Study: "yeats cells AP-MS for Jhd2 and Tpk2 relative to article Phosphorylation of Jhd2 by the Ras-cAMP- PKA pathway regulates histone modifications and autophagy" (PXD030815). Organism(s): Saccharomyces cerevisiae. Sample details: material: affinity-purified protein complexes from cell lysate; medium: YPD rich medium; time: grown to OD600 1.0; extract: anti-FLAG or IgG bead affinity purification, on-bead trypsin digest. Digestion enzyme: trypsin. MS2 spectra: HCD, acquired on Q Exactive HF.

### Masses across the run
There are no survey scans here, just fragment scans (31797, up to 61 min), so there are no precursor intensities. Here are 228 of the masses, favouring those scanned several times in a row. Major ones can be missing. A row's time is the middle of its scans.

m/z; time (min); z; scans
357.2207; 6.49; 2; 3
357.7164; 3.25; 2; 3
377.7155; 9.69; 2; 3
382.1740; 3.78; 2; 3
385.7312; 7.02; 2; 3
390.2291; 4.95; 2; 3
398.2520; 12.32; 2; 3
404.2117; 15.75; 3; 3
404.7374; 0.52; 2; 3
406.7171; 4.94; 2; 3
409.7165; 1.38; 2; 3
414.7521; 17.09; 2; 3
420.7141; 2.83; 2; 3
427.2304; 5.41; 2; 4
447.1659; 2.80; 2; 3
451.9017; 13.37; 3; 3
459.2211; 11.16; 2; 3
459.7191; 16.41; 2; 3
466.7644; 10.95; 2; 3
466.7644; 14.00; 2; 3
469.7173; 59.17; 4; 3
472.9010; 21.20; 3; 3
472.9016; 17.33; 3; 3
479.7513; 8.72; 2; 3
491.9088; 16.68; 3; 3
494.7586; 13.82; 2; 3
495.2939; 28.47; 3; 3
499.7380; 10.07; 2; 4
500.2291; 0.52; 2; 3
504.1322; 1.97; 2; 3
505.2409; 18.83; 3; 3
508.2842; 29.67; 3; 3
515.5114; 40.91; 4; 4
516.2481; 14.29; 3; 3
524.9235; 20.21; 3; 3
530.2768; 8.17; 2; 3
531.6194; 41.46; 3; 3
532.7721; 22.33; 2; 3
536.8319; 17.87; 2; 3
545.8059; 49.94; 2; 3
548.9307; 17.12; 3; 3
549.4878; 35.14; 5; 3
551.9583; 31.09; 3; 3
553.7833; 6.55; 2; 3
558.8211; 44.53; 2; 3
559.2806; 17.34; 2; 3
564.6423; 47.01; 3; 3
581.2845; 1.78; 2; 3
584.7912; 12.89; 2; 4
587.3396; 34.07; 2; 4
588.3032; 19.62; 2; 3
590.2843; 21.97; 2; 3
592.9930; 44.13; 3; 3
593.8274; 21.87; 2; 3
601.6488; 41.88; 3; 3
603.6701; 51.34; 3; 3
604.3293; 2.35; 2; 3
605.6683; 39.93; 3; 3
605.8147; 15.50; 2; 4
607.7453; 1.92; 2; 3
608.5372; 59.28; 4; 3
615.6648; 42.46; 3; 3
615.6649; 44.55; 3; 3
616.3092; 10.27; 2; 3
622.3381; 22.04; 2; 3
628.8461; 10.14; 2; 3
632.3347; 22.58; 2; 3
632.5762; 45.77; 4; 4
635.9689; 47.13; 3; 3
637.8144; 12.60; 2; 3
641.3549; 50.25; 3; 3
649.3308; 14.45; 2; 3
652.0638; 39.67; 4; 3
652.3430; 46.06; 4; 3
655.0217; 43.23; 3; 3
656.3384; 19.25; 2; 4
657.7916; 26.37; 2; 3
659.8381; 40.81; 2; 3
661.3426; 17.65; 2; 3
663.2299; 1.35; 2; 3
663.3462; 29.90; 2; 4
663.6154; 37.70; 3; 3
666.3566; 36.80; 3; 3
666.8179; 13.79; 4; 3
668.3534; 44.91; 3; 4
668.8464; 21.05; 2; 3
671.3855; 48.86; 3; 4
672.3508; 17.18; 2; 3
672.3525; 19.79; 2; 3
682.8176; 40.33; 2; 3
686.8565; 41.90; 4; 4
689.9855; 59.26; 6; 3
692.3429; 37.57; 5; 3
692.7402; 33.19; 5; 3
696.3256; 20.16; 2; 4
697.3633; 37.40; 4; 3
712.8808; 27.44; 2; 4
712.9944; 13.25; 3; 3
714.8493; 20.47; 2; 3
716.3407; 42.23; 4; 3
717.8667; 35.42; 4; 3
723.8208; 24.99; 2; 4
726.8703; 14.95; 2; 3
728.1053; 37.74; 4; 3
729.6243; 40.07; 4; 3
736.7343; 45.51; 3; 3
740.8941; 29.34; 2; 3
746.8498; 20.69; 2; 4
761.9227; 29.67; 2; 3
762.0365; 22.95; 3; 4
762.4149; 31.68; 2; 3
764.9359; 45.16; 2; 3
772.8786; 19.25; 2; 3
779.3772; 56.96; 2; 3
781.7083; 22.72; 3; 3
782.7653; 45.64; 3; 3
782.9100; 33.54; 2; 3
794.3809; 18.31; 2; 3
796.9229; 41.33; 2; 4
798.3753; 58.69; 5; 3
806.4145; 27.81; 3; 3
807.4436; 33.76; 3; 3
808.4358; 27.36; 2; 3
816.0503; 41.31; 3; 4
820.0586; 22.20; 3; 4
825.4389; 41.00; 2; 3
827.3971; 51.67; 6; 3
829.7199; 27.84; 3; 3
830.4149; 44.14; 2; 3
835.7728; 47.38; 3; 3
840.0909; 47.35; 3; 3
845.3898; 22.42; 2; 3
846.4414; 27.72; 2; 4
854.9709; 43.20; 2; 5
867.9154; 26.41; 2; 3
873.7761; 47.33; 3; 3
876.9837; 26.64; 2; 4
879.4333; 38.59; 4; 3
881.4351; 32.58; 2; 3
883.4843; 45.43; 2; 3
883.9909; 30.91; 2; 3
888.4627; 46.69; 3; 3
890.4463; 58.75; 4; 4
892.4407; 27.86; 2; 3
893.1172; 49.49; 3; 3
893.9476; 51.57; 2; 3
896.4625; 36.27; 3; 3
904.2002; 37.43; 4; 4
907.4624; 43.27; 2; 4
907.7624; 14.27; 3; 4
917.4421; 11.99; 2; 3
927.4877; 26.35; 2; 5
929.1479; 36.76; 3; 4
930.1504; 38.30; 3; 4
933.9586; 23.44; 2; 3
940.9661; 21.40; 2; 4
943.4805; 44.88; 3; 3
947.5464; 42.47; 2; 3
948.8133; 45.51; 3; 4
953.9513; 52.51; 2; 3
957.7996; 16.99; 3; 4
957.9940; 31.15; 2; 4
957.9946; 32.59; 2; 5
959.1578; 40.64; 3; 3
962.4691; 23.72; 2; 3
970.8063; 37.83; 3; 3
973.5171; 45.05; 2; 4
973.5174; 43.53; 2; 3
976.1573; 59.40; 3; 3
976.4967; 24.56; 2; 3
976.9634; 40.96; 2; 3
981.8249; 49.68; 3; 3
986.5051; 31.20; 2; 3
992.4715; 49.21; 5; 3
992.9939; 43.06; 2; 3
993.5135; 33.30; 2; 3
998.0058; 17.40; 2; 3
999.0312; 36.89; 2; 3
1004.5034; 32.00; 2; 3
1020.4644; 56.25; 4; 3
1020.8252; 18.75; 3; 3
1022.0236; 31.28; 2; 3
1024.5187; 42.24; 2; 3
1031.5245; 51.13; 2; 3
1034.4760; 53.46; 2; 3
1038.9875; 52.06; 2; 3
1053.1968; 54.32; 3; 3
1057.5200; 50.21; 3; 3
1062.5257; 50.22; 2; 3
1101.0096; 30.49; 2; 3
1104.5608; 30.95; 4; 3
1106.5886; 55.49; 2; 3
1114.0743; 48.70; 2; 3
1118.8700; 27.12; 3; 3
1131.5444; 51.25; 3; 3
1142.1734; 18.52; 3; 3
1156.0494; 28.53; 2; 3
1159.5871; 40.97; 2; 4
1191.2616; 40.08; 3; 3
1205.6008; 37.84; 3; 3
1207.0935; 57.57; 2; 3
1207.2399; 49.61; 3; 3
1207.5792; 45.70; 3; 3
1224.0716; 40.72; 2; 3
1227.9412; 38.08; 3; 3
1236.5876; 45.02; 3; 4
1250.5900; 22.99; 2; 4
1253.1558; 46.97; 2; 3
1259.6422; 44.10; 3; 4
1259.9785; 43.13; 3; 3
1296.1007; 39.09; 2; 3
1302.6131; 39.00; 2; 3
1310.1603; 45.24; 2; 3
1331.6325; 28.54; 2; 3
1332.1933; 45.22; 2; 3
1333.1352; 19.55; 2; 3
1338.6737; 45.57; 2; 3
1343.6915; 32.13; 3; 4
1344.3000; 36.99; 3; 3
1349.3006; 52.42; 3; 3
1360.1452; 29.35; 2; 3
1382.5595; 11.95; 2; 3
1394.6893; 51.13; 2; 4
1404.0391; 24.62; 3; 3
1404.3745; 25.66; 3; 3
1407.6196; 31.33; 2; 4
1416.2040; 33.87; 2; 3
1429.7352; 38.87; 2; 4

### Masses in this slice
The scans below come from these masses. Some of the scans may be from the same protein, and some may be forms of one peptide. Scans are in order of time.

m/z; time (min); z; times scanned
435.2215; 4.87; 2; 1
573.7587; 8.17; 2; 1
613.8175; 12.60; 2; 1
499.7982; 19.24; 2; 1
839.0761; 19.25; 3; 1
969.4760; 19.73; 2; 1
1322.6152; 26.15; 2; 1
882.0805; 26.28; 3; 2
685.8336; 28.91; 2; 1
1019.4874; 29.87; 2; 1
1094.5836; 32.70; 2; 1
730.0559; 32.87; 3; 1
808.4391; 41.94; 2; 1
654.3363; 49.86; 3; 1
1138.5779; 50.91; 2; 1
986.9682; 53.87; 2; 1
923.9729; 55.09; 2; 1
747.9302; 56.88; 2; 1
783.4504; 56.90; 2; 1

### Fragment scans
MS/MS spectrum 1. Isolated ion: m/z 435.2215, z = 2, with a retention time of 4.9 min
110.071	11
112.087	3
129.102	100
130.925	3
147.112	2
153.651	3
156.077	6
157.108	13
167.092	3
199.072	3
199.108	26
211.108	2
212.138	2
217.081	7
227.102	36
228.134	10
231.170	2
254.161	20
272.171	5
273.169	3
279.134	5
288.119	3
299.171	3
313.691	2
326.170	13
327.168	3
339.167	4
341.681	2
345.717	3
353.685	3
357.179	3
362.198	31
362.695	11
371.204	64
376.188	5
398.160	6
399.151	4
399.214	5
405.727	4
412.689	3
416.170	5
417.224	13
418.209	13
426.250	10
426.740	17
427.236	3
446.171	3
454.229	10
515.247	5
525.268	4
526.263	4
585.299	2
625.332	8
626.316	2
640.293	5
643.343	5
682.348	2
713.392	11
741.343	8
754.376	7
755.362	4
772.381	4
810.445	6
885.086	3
Putative peptide: KESYSQK (0.45); or PEYYGIK (0.10)
Protein: Cell division control protein 53 (CDC53, Q12018), if the peptide is right
Matched peaks (top candidate): [(147.112, "y1"), (362.198, "y3"), (525.268, "y4"), (741.343, "y6"), (129.102, "y1-H2O"), (327.168, "b3-H2O")]

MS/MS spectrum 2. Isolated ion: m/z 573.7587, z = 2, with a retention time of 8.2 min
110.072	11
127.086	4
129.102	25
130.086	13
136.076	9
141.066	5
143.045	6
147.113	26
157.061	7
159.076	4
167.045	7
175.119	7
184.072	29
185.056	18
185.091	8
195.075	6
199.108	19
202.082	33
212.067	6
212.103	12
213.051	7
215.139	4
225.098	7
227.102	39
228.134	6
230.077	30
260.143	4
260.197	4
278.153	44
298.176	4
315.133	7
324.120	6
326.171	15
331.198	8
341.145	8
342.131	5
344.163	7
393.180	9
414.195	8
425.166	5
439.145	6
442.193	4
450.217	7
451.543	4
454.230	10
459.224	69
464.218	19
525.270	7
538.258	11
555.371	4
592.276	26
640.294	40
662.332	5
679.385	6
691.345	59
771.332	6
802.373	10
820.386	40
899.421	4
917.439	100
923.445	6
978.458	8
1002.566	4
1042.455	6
Putative peptide: NDPEVQADMK (0.99)
Protein: Heat shock protein SSA1 (SSA1, P10591)
Matched peaks: [(147.113, "y1"), (278.153, "y2"), (393.180, "y3"), (464.218, "y4"), (592.276, "y5"), (691.345, "y6"), (820.386, "y7"), (917.439, "y8"), (459.224, "y8²⁺"), (230.077, "b2"), (129.102, "y1-H2O"), (130.086, "y1-NH3"), (260.143, "y2-H2O"), (802.373, "y7-H2O"), (899.421, "y8-H2O"), (450.217, "y8-H2O²⁺"), (212.067, "b2-H2O"), (213.051, "b2-NH3"), (439.145, "b4-NH3"), (202.082, "a2"), (199.108, "int PE-CO"), (227.102, "int PE"), (228.134, "int VQ"), (315.133, "int QAD"), (324.120, "int DPE-H2O"), (326.171, "int PEV"), (342.131, "int DPE"), (414.195, "int VQAD"), (454.230, "int PEVQ"), (525.270, "int PEVQA"), (640.294, "int PEVQAD")]

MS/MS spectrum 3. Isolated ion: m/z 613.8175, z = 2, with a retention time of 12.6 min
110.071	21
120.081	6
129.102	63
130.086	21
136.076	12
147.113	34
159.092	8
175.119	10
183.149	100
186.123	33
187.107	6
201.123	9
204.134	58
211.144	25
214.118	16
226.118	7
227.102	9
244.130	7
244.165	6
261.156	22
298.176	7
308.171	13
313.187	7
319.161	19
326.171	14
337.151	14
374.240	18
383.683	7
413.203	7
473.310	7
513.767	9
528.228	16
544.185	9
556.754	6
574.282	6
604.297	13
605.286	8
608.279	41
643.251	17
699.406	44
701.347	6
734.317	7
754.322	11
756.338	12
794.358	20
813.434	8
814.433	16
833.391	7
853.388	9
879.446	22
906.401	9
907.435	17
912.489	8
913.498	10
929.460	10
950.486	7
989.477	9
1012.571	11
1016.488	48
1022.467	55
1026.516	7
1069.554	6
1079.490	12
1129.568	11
Putative peptide: PISDDPEVINK (0.99)
Protein: Nicotinamidase (PNC1, P53184)
Matched peaks: [(147.113, "y1"), (261.156, "y2"), (374.240, "y3"), (473.310, "y4"), (699.406, "y6"), (814.433, "y7"), (929.460, "y8"), (1016.488, "y9"), (1129.568, "y10"), (211.144, "b2"), (298.176, "b3"), (413.203, "b4"), (528.228, "b5"), (754.322, "b7"), (853.388, "b8"), (129.102, "y1-H2O"), (130.086, "y1-NH3"), (244.130, "y2-NH3"), (183.149, "a2"), (326.171, "int PEV")]

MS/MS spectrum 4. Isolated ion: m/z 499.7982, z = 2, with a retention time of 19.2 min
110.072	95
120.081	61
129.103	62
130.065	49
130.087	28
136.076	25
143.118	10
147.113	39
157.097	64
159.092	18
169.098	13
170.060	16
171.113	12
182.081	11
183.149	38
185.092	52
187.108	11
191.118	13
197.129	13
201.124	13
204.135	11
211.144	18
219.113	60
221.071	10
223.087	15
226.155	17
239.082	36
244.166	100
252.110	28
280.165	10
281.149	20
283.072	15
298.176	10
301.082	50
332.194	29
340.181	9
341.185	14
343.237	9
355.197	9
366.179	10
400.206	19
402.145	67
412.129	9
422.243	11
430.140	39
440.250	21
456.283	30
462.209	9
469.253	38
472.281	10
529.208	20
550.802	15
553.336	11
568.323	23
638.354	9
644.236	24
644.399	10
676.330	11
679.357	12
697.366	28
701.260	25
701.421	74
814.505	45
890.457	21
Putative peptide: SPLGSLTVPK (0.99)
Protein: Nicotinamidase (PNC1, P53184)
Matched peaks: [(147.113, "y1"), (244.166, "y2"), (343.237, "y3"), (644.399, "y6"), (701.421, "y7"), (814.505, "y8"), (456.283, "y9²⁺"), (185.092, "b2"), (298.176, "b3"), (355.197, "b4"), (129.103, "y1-H2O"), (130.087, "y1-NH3"), (226.155, "y2-H2O"), (280.165, "b3-H2O"), (638.354, "b7-H2O"), (157.097, "a2")]

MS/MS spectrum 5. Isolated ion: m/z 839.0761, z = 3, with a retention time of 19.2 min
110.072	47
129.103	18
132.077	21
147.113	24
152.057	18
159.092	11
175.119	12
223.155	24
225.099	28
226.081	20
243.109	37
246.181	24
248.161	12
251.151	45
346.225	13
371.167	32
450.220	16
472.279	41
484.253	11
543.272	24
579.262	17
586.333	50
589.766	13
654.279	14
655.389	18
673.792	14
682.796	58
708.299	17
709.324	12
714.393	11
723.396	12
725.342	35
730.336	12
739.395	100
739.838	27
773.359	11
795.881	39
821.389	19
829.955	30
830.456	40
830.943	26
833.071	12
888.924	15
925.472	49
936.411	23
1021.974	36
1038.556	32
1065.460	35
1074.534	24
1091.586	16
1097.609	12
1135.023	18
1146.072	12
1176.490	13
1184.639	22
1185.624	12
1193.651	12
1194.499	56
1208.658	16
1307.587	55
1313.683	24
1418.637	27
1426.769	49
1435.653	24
Putative peptide: HSPRPGDDSTQEGILWPVHC(+57.02)VK (0.90)
Protein: Nicotinamidase (PNC1, P53184)
Matched peaks: [(147.113, "y1"), (246.181, "y2"), (543.272, "y4"), (739.395, "y6"), (925.472, "y7"), (1038.556, "y8"), (1208.658, "y10"), (1146.072, "y20²⁺"), (225.099, "b2"), (589.766, "b11²⁺"), (654.279, "b12²⁺"), (682.796, "b13²⁺"), (795.881, "b15²⁺"), (888.924, "b16²⁺"), (129.103, "y1-H2O"), (673.792, "b13-H2O²⁺"), (833.071, "prec-H2O³⁺"), (110.072, "H immonium"), (159.092, "W immonium")]

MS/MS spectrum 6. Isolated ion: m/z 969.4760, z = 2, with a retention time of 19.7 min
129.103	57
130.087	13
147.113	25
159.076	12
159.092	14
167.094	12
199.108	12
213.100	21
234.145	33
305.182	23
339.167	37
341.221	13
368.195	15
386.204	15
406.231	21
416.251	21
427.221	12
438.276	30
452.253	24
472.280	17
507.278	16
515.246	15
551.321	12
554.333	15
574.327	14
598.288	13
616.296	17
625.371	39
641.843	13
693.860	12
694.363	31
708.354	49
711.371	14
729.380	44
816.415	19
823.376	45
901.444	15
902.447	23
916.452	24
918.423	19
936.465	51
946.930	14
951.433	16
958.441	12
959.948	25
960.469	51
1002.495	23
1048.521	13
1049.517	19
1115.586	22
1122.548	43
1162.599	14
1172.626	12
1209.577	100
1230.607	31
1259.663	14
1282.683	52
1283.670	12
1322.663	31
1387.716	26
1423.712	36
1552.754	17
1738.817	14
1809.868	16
Putative peptide: KAE(+57.02)ETISWLDSNTTASK (0.90)
Protein: Heat shock protein SSA1 (SSA1, P10591)
Matched peaks: [(147.113, "y1"), (234.145, "y2"), (305.182, "y3"), (406.231, "y4"), (507.278, "y5"), (708.354, "y7"), (823.376, "y8"), (936.465, "y9"), (1122.548, "y10"), (1209.577, "y11"), (1322.663, "y12"), (1423.712, "y13"), (1552.754, "y14"), (1738.817, "y15"), (1809.868, "y16"), (386.204, "b3"), (515.246, "b4"), (616.296, "b5"), (729.380, "b6"), (816.415, "b7"), (1002.495, "b8"), (1115.586, "b9"), (1230.607, "b10"), (129.103, "y1-H2O"), (130.087, "y1-NH3"), (368.195, "b3-H2O"), (598.288, "b5-H2O"), (711.371, "b6-H2O"), (960.469, "prec-H2O²⁺"), (159.076, "int AS"), (159.092, "W immonium")]

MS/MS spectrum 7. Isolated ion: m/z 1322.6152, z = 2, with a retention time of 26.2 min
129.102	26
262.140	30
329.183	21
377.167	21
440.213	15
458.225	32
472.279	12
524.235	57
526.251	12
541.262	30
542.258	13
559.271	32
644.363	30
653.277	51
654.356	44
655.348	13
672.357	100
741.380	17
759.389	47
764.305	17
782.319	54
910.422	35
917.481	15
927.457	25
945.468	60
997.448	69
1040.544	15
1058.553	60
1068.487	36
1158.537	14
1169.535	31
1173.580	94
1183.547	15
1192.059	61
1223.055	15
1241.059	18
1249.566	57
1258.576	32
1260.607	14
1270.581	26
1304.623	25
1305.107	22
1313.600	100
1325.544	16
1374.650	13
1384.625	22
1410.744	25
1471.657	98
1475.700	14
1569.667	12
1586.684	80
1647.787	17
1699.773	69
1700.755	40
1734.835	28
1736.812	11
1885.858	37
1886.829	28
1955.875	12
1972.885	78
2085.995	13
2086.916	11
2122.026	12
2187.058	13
Putative peptide: KAEETISWLDSNTTASKEEFDDK (0.99)
Protein: Heat shock protein SSA1 (SSA1, P10591)
Matched peaks: [(262.140, "y2"), (377.167, "y3"), (524.235, "y4"), (653.277, "y5"), (782.319, "y6"), (910.422, "y7"), (997.448, "y8"), (1068.487, "y9"), (1169.535, "y10"), (1270.581, "y11"), (1384.625, "y12"), (1471.657, "y13"), (1586.684, "y14"), (1699.773, "y15"), (1885.858, "y16"), (1972.885, "y17"), (1158.537, "y20²⁺"), (1223.055, "y21²⁺"), (1258.576, "y22²⁺"), (329.183, "b3"), (458.225, "b4"), (559.271, "b5"), (672.357, "b6"), (759.389, "b7"), (945.468, "b8"), (1058.553, "b9"), (1173.580, "b10"), (1260.607, "b11"), (1374.650, "b12"), (1475.700, "b13"), (1647.787, "b15"), (1734.835, "b16"), (1192.059, "b21²⁺"), (1249.566, "b22²⁺"), (129.102, "y1-H2O"), (764.305, "y6-H2O"), (1569.667, "y14-NH3"), (440.213, "b4-H2O"), (541.262, "b5-H2O"), (741.380, "b7-H2O"), (927.457, "b8-H2O"), (1040.544, "b9-H2O"), (1183.547, "b21-NH3²⁺"), (1241.059, "b22-NH3²⁺"), (644.363, "a6"), (917.481, "a8")]

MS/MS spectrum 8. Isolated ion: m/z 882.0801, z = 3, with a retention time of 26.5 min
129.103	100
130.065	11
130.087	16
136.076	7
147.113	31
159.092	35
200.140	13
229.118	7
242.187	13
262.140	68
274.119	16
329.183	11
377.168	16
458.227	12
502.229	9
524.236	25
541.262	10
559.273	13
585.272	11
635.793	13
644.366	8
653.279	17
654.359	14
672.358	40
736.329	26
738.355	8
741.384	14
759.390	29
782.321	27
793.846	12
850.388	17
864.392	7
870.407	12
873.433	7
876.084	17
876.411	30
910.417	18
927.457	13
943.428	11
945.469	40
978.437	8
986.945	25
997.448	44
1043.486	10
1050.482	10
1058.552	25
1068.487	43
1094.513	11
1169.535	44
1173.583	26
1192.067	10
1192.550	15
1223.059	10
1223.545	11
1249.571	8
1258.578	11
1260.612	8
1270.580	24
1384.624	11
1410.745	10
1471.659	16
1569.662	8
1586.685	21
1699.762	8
The same neutral mass as scan 7, in a different charge state and at about the same time. Shared peaks include scan 7's y10, y11, y12, y13, y14, y15, y21²⁺ and y22²⁺.
Putative peptide: KAEETISWLDSNTTASKEEFDDK (0.99)
Protein: Heat shock protein SSA1 (SSA1, P10591)
Matched peaks: [(147.113, "y1"), (262.140, "y2"), (377.168, "y3"), (524.236, "y4"), (653.279, "y5"), (782.321, "y6"), (910.417, "y7"), (997.448, "y8"), (1068.487, "y9"), (1169.535, "y10"), (585.272, "y10²⁺"), (1270.580, "y11"), (635.793, "y11²⁺"), (1384.624, "y12"), (1471.659, "y13"), (736.329, "y13²⁺"), (1586.685, "y14"), (793.846, "y14²⁺"), (1699.762, "y15"), (850.388, "y15²⁺"), (943.428, "y16²⁺"), (986.945, "y17²⁺"), (1043.486, "y18²⁺"), (1223.059, "y21²⁺"), (1258.578, "y22²⁺"), (200.140, "b2"), (329.183, "b3"), (458.227, "b4"), (559.273, "b5"), (672.358, "b6"), (759.390, "b7"), (945.469, "b8"), (1058.552, "b9"), (1173.583, "b10"), (1260.612, "b11"), (738.355, "b13²⁺"), (1249.571, "b22²⁺"), (129.103, "y1-H2O"), (130.087, "y1-NH3"), (1050.482, "y9-H2O"), (1569.662, "y14-NH3"), (978.437, "y17-NH3²⁺"), (541.262, "b5-H2O"), (741.384, "b7-H2O"), (927.457, "b8-H2O"), (644.366, "a6"), (876.084, "prec-H2O³⁺"), (876.411, "prec-NH3³⁺"), (229.118, "int LD"), (274.119, "int SW"), (502.229, "int SWLD"), (159.092, "W immonium")]

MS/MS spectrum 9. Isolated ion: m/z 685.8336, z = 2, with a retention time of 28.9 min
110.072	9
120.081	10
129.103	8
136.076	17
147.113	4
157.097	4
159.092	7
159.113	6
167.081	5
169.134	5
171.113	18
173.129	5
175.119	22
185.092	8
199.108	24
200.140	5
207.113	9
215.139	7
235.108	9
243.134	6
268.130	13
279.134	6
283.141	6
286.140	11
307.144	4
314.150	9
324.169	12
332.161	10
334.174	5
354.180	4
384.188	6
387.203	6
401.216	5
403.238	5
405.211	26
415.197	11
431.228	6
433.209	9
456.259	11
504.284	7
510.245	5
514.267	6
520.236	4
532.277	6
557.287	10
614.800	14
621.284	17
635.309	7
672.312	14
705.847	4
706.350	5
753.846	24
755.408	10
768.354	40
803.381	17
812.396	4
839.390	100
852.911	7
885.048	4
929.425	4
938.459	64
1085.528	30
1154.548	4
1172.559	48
Putative peptide: TPSFVAFTDTER (0.99)
Protein: Heat shock protein SSA1 (SSA1, P10591)
Matched peaks: [(175.119, "y1"), (405.211, "y3"), (520.236, "y4"), (621.284, "y5"), (768.354, "y6"), (839.390, "y7"), (938.459, "y8"), (1085.528, "y9"), (1172.559, "y10"), (635.309, "y11²⁺"), (199.108, "b2"), (286.140, "b3"), (433.209, "b4"), (532.277, "b5"), (387.203, "y3-H2O"), (1154.548, "y10-H2O"), (268.130, "b3-H2O"), (415.197, "b4-H2O"), (514.267, "b5-H2O"), (171.113, "a2"), (504.284, "a5"), (157.097, "int PS-CO"), (167.081, "int PS-H2O"), (185.092, "int PS"), (207.113, "int SF-CO"), (235.108, "int SF"), (314.150, "int PSF-H2O"), (332.161, "int PSF"), (334.174, "int SFV"), (431.228, "int PSFV"), (120.081, "F immonium")]

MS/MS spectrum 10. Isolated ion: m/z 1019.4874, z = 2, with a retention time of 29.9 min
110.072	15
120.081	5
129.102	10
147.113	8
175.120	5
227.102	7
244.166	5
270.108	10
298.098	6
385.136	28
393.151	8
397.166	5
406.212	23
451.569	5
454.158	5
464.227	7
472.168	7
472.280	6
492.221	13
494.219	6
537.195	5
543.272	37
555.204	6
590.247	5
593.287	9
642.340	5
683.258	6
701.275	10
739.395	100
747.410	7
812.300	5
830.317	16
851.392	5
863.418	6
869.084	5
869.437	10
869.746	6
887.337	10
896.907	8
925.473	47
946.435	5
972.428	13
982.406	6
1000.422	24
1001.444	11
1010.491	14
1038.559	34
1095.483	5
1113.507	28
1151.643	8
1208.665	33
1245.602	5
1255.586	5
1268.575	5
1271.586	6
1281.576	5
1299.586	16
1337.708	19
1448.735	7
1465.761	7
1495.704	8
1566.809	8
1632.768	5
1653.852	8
Against scan 5, this peptide measures about 477.25 Da lighter. Shared peaks include scan 5's y1, y4, y6, y7, y8 and y10.
Putative peptide: PGDDSTQEGILWPVHC(+57.02)VK (0.99)
Protein: Nicotinamidase (PNC1, P53184)
Matched peaks: [(147.113, "y1"), (406.212, "y3"), (543.272, "y4"), (642.340, "y5"), (739.395, "y6"), (925.473, "y7"), (1038.559, "y8"), (1151.643, "y9"), (1208.665, "y10"), (1337.708, "y11"), (1465.761, "y12"), (1566.809, "y13"), (1653.852, "y14"), (270.108, "b3"), (385.136, "b4"), (472.168, "b5"), (701.275, "b7"), (830.317, "b8"), (887.337, "b9"), (1000.422, "b10"), (1113.507, "b11"), (1299.586, "b12"), (1495.704, "b14"), (1632.768, "b15"), (896.907, "b16²⁺"), (946.435, "b17²⁺"), (129.102, "y1-H2O"), (1448.735, "y12-NH3"), (454.158, "b5-H2O"), (555.204, "b6-H2O"), (683.258, "b7-H2O"), (812.300, "b8-H2O"), (982.406, "b10-H2O"), (1281.576, "b12-H2O"), (972.428, "a10"), (1271.586, "a12"), (1010.491, "prec-H2O²⁺"), (298.098, "int HC(+57.02)"), (397.166, "int VHC(+57.02)"), (494.219, "int PVHC(+57.02)"), (593.287, "int PVHC(+57.02)V"), (110.072, "H immonium")]

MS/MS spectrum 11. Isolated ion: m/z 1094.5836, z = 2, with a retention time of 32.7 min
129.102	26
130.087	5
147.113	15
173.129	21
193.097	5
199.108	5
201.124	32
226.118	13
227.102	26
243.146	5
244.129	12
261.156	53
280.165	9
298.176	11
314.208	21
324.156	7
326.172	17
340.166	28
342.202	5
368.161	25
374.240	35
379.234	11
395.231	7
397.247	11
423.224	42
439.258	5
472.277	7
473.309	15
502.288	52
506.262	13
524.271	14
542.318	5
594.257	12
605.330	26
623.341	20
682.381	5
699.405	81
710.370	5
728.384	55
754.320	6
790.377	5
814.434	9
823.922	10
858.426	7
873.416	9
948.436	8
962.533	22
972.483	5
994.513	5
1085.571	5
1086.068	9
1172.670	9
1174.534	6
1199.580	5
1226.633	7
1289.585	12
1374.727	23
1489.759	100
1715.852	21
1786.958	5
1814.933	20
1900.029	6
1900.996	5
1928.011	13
Compared with scan 3, this peptide measures about 961.53 Da heavier. Shared peaks include that scan's y1, y2, y3, y4, y6 and y7. Shifted by that mass: scan 3's b2 to 1172.670 (b10 here), b4 to 1374.727 (b12 here), b5 to 1489.759 (b13 here), b7 to 1715.852 (b15 here), b8 to 1814.933 (b16 here).
Putative peptide: TVLLDYTRPISDDPEVINK (0.99)
Protein: Nicotinamidase (PNC1, P53184)
Matched peaks: [(147.113, "y1"), (261.156, "y2"), (374.240, "y3"), (473.309, "y4"), (699.405, "y6"), (814.434, "y7"), (1226.633, "y11"), (823.922, "y14²⁺"), (994.513, "y17²⁺"), (201.124, "b2"), (314.208, "b3"), (542.318, "b5"), (962.533, "b8"), (1172.670, "b10"), (1374.727, "b12"), (1489.759, "b13"), (1715.852, "b15"), (858.426, "b15²⁺"), (1814.933, "b16"), (1928.011, "b17"), (129.102, "y1-H2O"), (130.087, "y1-NH3"), (243.146, "y2-H2O"), (244.129, "y2-NH3"), (682.381, "y6-NH3"), (173.129, "a2"), (1085.571, "prec-H2O²⁺"), (1086.068, "prec-NH3²⁺"), (199.108, "int PE-CO"), (227.102, "int PE"), (280.165, "int PIS-H2O"), (298.176, "int PIS"), (326.172, "int PEV"), (342.202, "int LLD"), (439.258, "int PEVI")]

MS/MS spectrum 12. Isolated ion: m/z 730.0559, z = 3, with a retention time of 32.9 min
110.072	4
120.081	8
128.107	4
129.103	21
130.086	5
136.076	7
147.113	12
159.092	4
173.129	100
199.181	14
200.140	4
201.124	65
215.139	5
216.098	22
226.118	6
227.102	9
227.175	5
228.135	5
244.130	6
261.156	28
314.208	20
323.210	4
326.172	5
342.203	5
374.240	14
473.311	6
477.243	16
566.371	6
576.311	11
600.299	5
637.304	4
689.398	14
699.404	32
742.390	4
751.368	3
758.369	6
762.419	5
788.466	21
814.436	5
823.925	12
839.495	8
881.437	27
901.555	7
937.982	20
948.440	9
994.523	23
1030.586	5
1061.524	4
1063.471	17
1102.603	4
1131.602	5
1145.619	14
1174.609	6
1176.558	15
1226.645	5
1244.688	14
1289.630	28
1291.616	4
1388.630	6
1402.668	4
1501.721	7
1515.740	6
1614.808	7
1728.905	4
Same neutral mass as scan 11, in a different charge state and at about the same time. The peaks in common include scan 11's y1, y2, y3, y4, y6, y7, y14²⁺ and y17²⁺.
Putative peptide: TVLLDYTRPISDDPEVINK (0.99)
Protein: Nicotinamidase (PNC1, P53184)
Matched peaks: [(147.113, "y1"), (261.156, "y2"), (374.240, "y3"), (473.311, "y4"), (699.404, "y6"), (814.436, "y7"), (742.390, "y13²⁺"), (823.925, "y14²⁺"), (881.437, "y15²⁺"), (937.982, "y16²⁺"), (994.523, "y17²⁺"), (201.124, "b2"), (314.208, "b3"), (129.103, "y1-H2O"), (130.086, "y1-NH3"), (244.130, "y2-NH3"), (173.129, "a2"), (199.181, "int LL-CO"), (200.140, "int IN-CO"), (227.102, "int PE"), (227.175, "int LL"), (228.135, "int IN"), (326.172, "int PEV"), (342.203, "int LLD"), (136.076, "Y immonium")]

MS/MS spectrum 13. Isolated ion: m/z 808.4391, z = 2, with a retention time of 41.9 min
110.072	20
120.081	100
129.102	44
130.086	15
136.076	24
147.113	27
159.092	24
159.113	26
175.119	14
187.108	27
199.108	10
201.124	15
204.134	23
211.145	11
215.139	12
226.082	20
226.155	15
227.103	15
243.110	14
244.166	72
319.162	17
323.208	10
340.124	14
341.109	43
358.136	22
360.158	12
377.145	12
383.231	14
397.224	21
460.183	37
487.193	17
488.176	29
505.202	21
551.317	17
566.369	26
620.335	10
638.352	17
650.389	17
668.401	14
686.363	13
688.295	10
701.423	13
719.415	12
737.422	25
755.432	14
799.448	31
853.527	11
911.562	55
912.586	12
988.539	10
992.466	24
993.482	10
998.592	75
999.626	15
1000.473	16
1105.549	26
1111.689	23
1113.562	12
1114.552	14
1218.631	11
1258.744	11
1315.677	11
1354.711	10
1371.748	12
Compared with scan 4, this peptide measures about 617.28 Da heavier. Recurring here: that scan's y1, y2 and y7.
Putative peptide: QNDFISPLGSLTVPK (0.99)
Protein: Nicotinamidase (PNC1, P53184)
Matched peaks: [(147.113, "y1"), (244.166, "y2"), (701.423, "y7"), (911.562, "y9"), (998.592, "y10"), (1111.689, "y11"), (1258.744, "y12"), (243.110, "b2"), (358.136, "b3"), (505.202, "b4"), (129.102, "y1-H2O"), (130.086, "y1-NH3"), (226.155, "y2-H2O"), (226.082, "b2-NH3"), (340.124, "b3-H2O"), (341.109, "b3-NH3"), (487.193, "b4-H2O"), (488.176, "b4-NH3"), (688.295, "b6-NH3"), (1354.711, "b13-H2O"), (201.124, "int IS"), (211.145, "int PL"), (215.139, "int LT"), (377.145, "int NDF"), (120.081, "F immonium")]

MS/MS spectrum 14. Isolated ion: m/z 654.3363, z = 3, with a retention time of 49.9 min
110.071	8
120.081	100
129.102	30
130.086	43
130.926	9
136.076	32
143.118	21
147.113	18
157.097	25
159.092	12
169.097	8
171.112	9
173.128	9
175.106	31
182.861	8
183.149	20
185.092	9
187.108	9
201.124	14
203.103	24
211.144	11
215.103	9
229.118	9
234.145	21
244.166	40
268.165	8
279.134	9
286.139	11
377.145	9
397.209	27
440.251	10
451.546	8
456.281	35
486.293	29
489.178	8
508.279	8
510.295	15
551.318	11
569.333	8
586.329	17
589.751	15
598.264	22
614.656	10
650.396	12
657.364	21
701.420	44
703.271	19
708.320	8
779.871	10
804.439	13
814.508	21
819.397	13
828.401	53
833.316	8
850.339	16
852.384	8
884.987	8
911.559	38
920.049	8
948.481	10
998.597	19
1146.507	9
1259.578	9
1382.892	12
Compared with scan 13, the neutral mass is about 345.12 Da heavier. The peaks in common include that scan's y1, y2, y7, y9 and y10. Moved by the same mass: that scan's b3 to 703.271 (b6 here), b4 to 850.339 (b7 here).
Putative peptide: VDMQNDFISPLGSLTVPK (0.90)
Protein: Nicotinamidase (PNC1, P53184)
Matched peaks: [(147.113, "y1"), (244.166, "y2"), (701.420, "y7"), (814.508, "y8"), (911.559, "y9"), (456.281, "y9²⁺"), (998.597, "y10"), (215.103, "b2"), (703.271, "b6"), (850.339, "b7"), (129.102, "y1-H2O"), (130.086, "y1-NH3"), (833.316, "b7-NH3"), (187.108, "a2"), (268.165, "int PLG"), (377.145, "int NDF"), (489.178, "int DMQN"), (569.333, "int PLGSLT"), (120.081, "F immonium")]

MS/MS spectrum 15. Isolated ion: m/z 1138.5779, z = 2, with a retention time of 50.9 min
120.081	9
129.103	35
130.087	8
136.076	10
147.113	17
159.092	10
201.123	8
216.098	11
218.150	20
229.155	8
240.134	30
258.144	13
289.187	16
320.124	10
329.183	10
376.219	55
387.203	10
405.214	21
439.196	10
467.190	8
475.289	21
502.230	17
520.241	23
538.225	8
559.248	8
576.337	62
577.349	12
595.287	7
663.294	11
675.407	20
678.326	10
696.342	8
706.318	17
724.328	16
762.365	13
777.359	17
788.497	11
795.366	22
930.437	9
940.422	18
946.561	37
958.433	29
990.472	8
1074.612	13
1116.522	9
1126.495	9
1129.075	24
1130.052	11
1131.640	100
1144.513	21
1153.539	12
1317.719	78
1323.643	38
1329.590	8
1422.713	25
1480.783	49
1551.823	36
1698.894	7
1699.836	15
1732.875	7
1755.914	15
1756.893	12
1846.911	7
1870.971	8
Putative peptide: TNLTGGPNVVGLYDIVQDADSK (0.99)
Protein: Casein kinase II subunit alpha' (CKA2, P19454)
Matched peaks: [(147.113, "y1"), (663.294, "y6"), (762.365, "y7"), (990.472, "y9"), (1153.539, "y10"), (1323.643, "y12"), (1422.713, "y13"), (1732.875, "y16"), (1846.911, "y18"), (216.098, "b2"), (329.183, "b3"), (129.103, "y1-H2O"), (130.087, "y1-NH3"), (1130.052, "prec-NH3²⁺"), (136.076, "Y immonium")]

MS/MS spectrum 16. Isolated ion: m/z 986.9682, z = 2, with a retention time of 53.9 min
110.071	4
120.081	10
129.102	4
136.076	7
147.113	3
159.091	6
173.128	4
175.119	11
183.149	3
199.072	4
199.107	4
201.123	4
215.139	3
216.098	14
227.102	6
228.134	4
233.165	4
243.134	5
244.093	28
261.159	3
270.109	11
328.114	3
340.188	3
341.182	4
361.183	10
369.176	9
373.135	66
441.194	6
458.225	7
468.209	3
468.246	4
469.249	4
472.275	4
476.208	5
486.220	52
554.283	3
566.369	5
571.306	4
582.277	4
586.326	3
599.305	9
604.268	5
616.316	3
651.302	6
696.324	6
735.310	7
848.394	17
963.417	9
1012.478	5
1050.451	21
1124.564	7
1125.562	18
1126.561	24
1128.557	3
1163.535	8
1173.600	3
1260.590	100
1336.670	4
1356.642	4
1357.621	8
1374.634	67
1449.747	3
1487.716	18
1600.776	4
Putative peptide: (+57.02)-GEELINPISDLMQDADR (0.50); or GE(+57.02)ELINPISDLMQDADR (0.25)
Protein: Nicotinamidase (PNC1, P53184), if the peptide is right
Matched peaks (top candidate): [(175.119, "y1"), (361.183, "y3"), (476.208, "y4"), (604.268, "y5"), (735.310, "y6"), (848.394, "y7"), (963.417, "y8"), (1050.451, "y9"), (1163.535, "y10"), (582.277, "y10²⁺"), (1260.590, "y11"), (1374.634, "y12"), (1487.716, "y13"), (244.093, "b2"), (373.135, "b3"), (486.220, "b4"), (599.305, "b5"), (468.209, "b4-H2O"), (696.324, "b6-NH3"), (216.098, "a2"), (458.225, "a4"), (571.306, "a5"), (173.128, "int IS-CO"), (201.123, "int IS"), (215.139, "int EL-CO"), (228.134, "int IN"), (243.134, "int EL")]

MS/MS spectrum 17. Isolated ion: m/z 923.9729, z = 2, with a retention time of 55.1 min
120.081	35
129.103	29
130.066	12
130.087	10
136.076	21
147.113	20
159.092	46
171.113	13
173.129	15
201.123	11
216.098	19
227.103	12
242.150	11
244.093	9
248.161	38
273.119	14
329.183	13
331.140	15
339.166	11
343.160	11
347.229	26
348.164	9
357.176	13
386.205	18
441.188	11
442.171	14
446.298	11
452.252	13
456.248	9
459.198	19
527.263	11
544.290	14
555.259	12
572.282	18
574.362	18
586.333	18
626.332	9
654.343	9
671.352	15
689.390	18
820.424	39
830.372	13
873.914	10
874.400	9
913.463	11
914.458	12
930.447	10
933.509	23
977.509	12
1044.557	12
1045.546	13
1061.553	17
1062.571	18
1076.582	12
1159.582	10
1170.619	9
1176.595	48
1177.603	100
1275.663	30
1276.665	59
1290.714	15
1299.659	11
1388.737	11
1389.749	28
Putative peptide: WGSQLVDQIMDQVVTK (0.99)
Protein: Nicotinamidase (PNC1, P53184)
Matched peaks: [(147.113, "y1"), (248.161, "y2"), (347.229, "y3"), (446.298, "y4"), (574.362, "y5"), (689.390, "y6"), (820.424, "y7"), (933.509, "y8"), (1176.595, "y10"), (1275.663, "y11"), (1388.737, "y12"), (331.140, "b3"), (459.198, "b4"), (572.282, "b5"), (671.352, "b6"), (129.103, "y1-H2O"), (130.087, "y1-NH3"), (441.188, "b4-H2O"), (442.171, "b4-NH3"), (555.259, "b5-NH3"), (544.290, "a5"), (173.129, "int VT-CO"), (201.123, "int VT"), (216.098, "int SQ"), (242.150, "int QL"), (244.093, "int DQ"), (273.119, "int GSQ"), (329.183, "int SQL"), (343.160, "int VDQ"), (357.176, "int DQI"), (386.205, "int GSQL"), (456.248, "int QLVD"), (159.092, "W immonium")]

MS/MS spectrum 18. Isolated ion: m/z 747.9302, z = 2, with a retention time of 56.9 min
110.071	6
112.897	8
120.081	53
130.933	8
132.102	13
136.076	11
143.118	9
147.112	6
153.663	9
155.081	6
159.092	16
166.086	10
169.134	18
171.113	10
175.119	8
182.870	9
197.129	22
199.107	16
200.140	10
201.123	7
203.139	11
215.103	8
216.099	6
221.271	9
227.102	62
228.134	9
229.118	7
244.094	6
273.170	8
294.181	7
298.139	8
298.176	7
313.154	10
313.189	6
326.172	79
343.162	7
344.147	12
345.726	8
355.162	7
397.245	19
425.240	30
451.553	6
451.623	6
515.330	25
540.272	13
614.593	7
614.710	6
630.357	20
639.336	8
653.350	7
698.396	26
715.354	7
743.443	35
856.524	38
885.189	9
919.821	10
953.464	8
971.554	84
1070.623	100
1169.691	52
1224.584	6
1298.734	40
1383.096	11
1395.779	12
Putative peptide: VPEVVDLIDNLLR (0.99)
Protein: Casein kinase II subunit alpha' (CKA2, P19454)
Matched peaks: [(175.119, "y1"), (515.330, "y4"), (630.357, "y5"), (743.443, "y6"), (856.524, "y7"), (971.554, "y8"), (1070.623, "y9"), (1169.691, "y10"), (1298.734, "y11"), (1395.779, "y12"), (698.396, "y12²⁺"), (197.129, "b2"), (326.172, "b3"), (425.240, "b4"), (639.336, "b6"), (169.134, "a2"), (298.176, "a3"), (397.245, "a4"), (199.107, "int PE-CO"), (200.140, "int NL-CO"), (201.123, "int EV-CO"), (215.103, "int VD"), (227.102, "int PE"), (228.134, "int NL"), (229.118, "int EV"), (343.162, "int IDN"), (653.350, "int PEVVDL")]

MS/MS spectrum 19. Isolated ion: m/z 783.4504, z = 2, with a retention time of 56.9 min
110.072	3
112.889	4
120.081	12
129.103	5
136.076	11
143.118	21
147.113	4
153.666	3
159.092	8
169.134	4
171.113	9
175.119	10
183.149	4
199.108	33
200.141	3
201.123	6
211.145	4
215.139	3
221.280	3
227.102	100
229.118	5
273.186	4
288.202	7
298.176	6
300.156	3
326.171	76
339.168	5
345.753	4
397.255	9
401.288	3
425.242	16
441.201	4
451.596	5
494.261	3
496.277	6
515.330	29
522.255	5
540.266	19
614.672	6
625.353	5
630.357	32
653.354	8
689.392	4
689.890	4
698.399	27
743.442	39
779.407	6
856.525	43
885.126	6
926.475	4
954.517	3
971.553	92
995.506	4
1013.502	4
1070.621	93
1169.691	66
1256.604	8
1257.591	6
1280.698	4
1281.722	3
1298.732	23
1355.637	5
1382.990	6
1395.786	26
Against scan 18, the neutral mass is about 71.04 Da heavier. Shared peaks include scan 18's y6, y7, y8, y9, y10, y11, y12 and y12²⁺. Moved by the same mass: that scan's b4 to 496.277 (b5 here).
Putative peptide: AVPEVVDLIDNLLR (0.99)
Protein: Casein kinase II subunit alpha' (CKA2, P19454)
Matched peaks: [(175.119, "y1"), (288.202, "y2"), (401.288, "y3"), (515.330, "y4"), (630.357, "y5"), (743.442, "y6"), (856.525, "y7"), (971.553, "y8"), (1070.621, "y9"), (1169.691, "y10"), (1298.732, "y11"), (1395.786, "y12"), (698.399, "y12²⁺"), (171.113, "b2"), (496.277, "b5"), (954.517, "y8-NH3"), (689.392, "y12-H2O²⁺"), (689.890, "y12-NH3²⁺"), (143.118, "a2"), (199.108, "int PE-CO"), (201.123, "int EV-CO"), (227.102, "int PE"), (229.118, "int EV"), (326.171, "int VPE"), (425.242, "int VPEV"), (540.266, "int PEVVD"), (653.354, "int PEVVDL")]

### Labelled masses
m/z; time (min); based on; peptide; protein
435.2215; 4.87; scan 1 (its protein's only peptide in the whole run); KESYSQK (only a guess); CDC53, if the peptide is right (rests on one peptide)
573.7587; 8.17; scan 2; NDPEVQADMK; SSA1
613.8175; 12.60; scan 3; PISDDPEVINK; PNC1
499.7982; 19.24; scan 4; SPLGSLTVPK; PNC1
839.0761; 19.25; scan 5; HSPRPGDDSTQEGILWPVHC(+57.02)VK; PNC1
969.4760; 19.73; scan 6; KAE(+57.02)ETISWLDSNTTASK; SSA1
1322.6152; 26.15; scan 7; KAEETISWLDSNTTASKEEFDDK; SSA1
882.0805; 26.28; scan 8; KAEETISWLDSNTTASKEEFDDK; SSA1
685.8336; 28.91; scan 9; TPSFVAFTDTER; SSA1
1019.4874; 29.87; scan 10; PGDDSTQEGILWPVHC(+57.02)VK; PNC1
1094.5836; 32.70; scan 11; TVLLDYTRPISDDPEVINK; PNC1
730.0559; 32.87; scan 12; TVLLDYTRPISDDPEVINK; PNC1
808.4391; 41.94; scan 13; QNDFISPLGSLTVPK; PNC1
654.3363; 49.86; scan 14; VDMQNDFISPLGSLTVPK; PNC1
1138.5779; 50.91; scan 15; TNLTGGPNVVGLYDIVQDADSK; CKA2
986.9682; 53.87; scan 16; (+57.02)-GEELINPISDLMQDADR (uncertain); PNC1, if the peptide is right
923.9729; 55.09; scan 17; WGSQLVDQIMDQVVTK; PNC1
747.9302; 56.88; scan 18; VPEVVDLIDNLLR; CKA2
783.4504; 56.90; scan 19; AVPEVVDLIDNLLR; CKA2

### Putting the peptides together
- Scans 2, 6, 7, 8 and 9: 4 peptides of Heat shock protein SSA1 (SSA1, P10591). These scans cover residues 36-47, 77-86 and 568-590 of its 642 residues.
- Scans 3, 4, 5, 10, 11, 12, 13, 14 and 17: 8 peptides of Nicotinamidase (PNC1, P53184). These scans cover residues 7-24, 76-97, 100-115 and 183-201 of its 216 residues. Scan 16 may belong here too.
- Scans 15, 18 and 19: 3 peptides of Casein kinase II subunit alpha' (CKA2, P19454). These scans cover residues 97-118 and 303-316 of its 339 residues.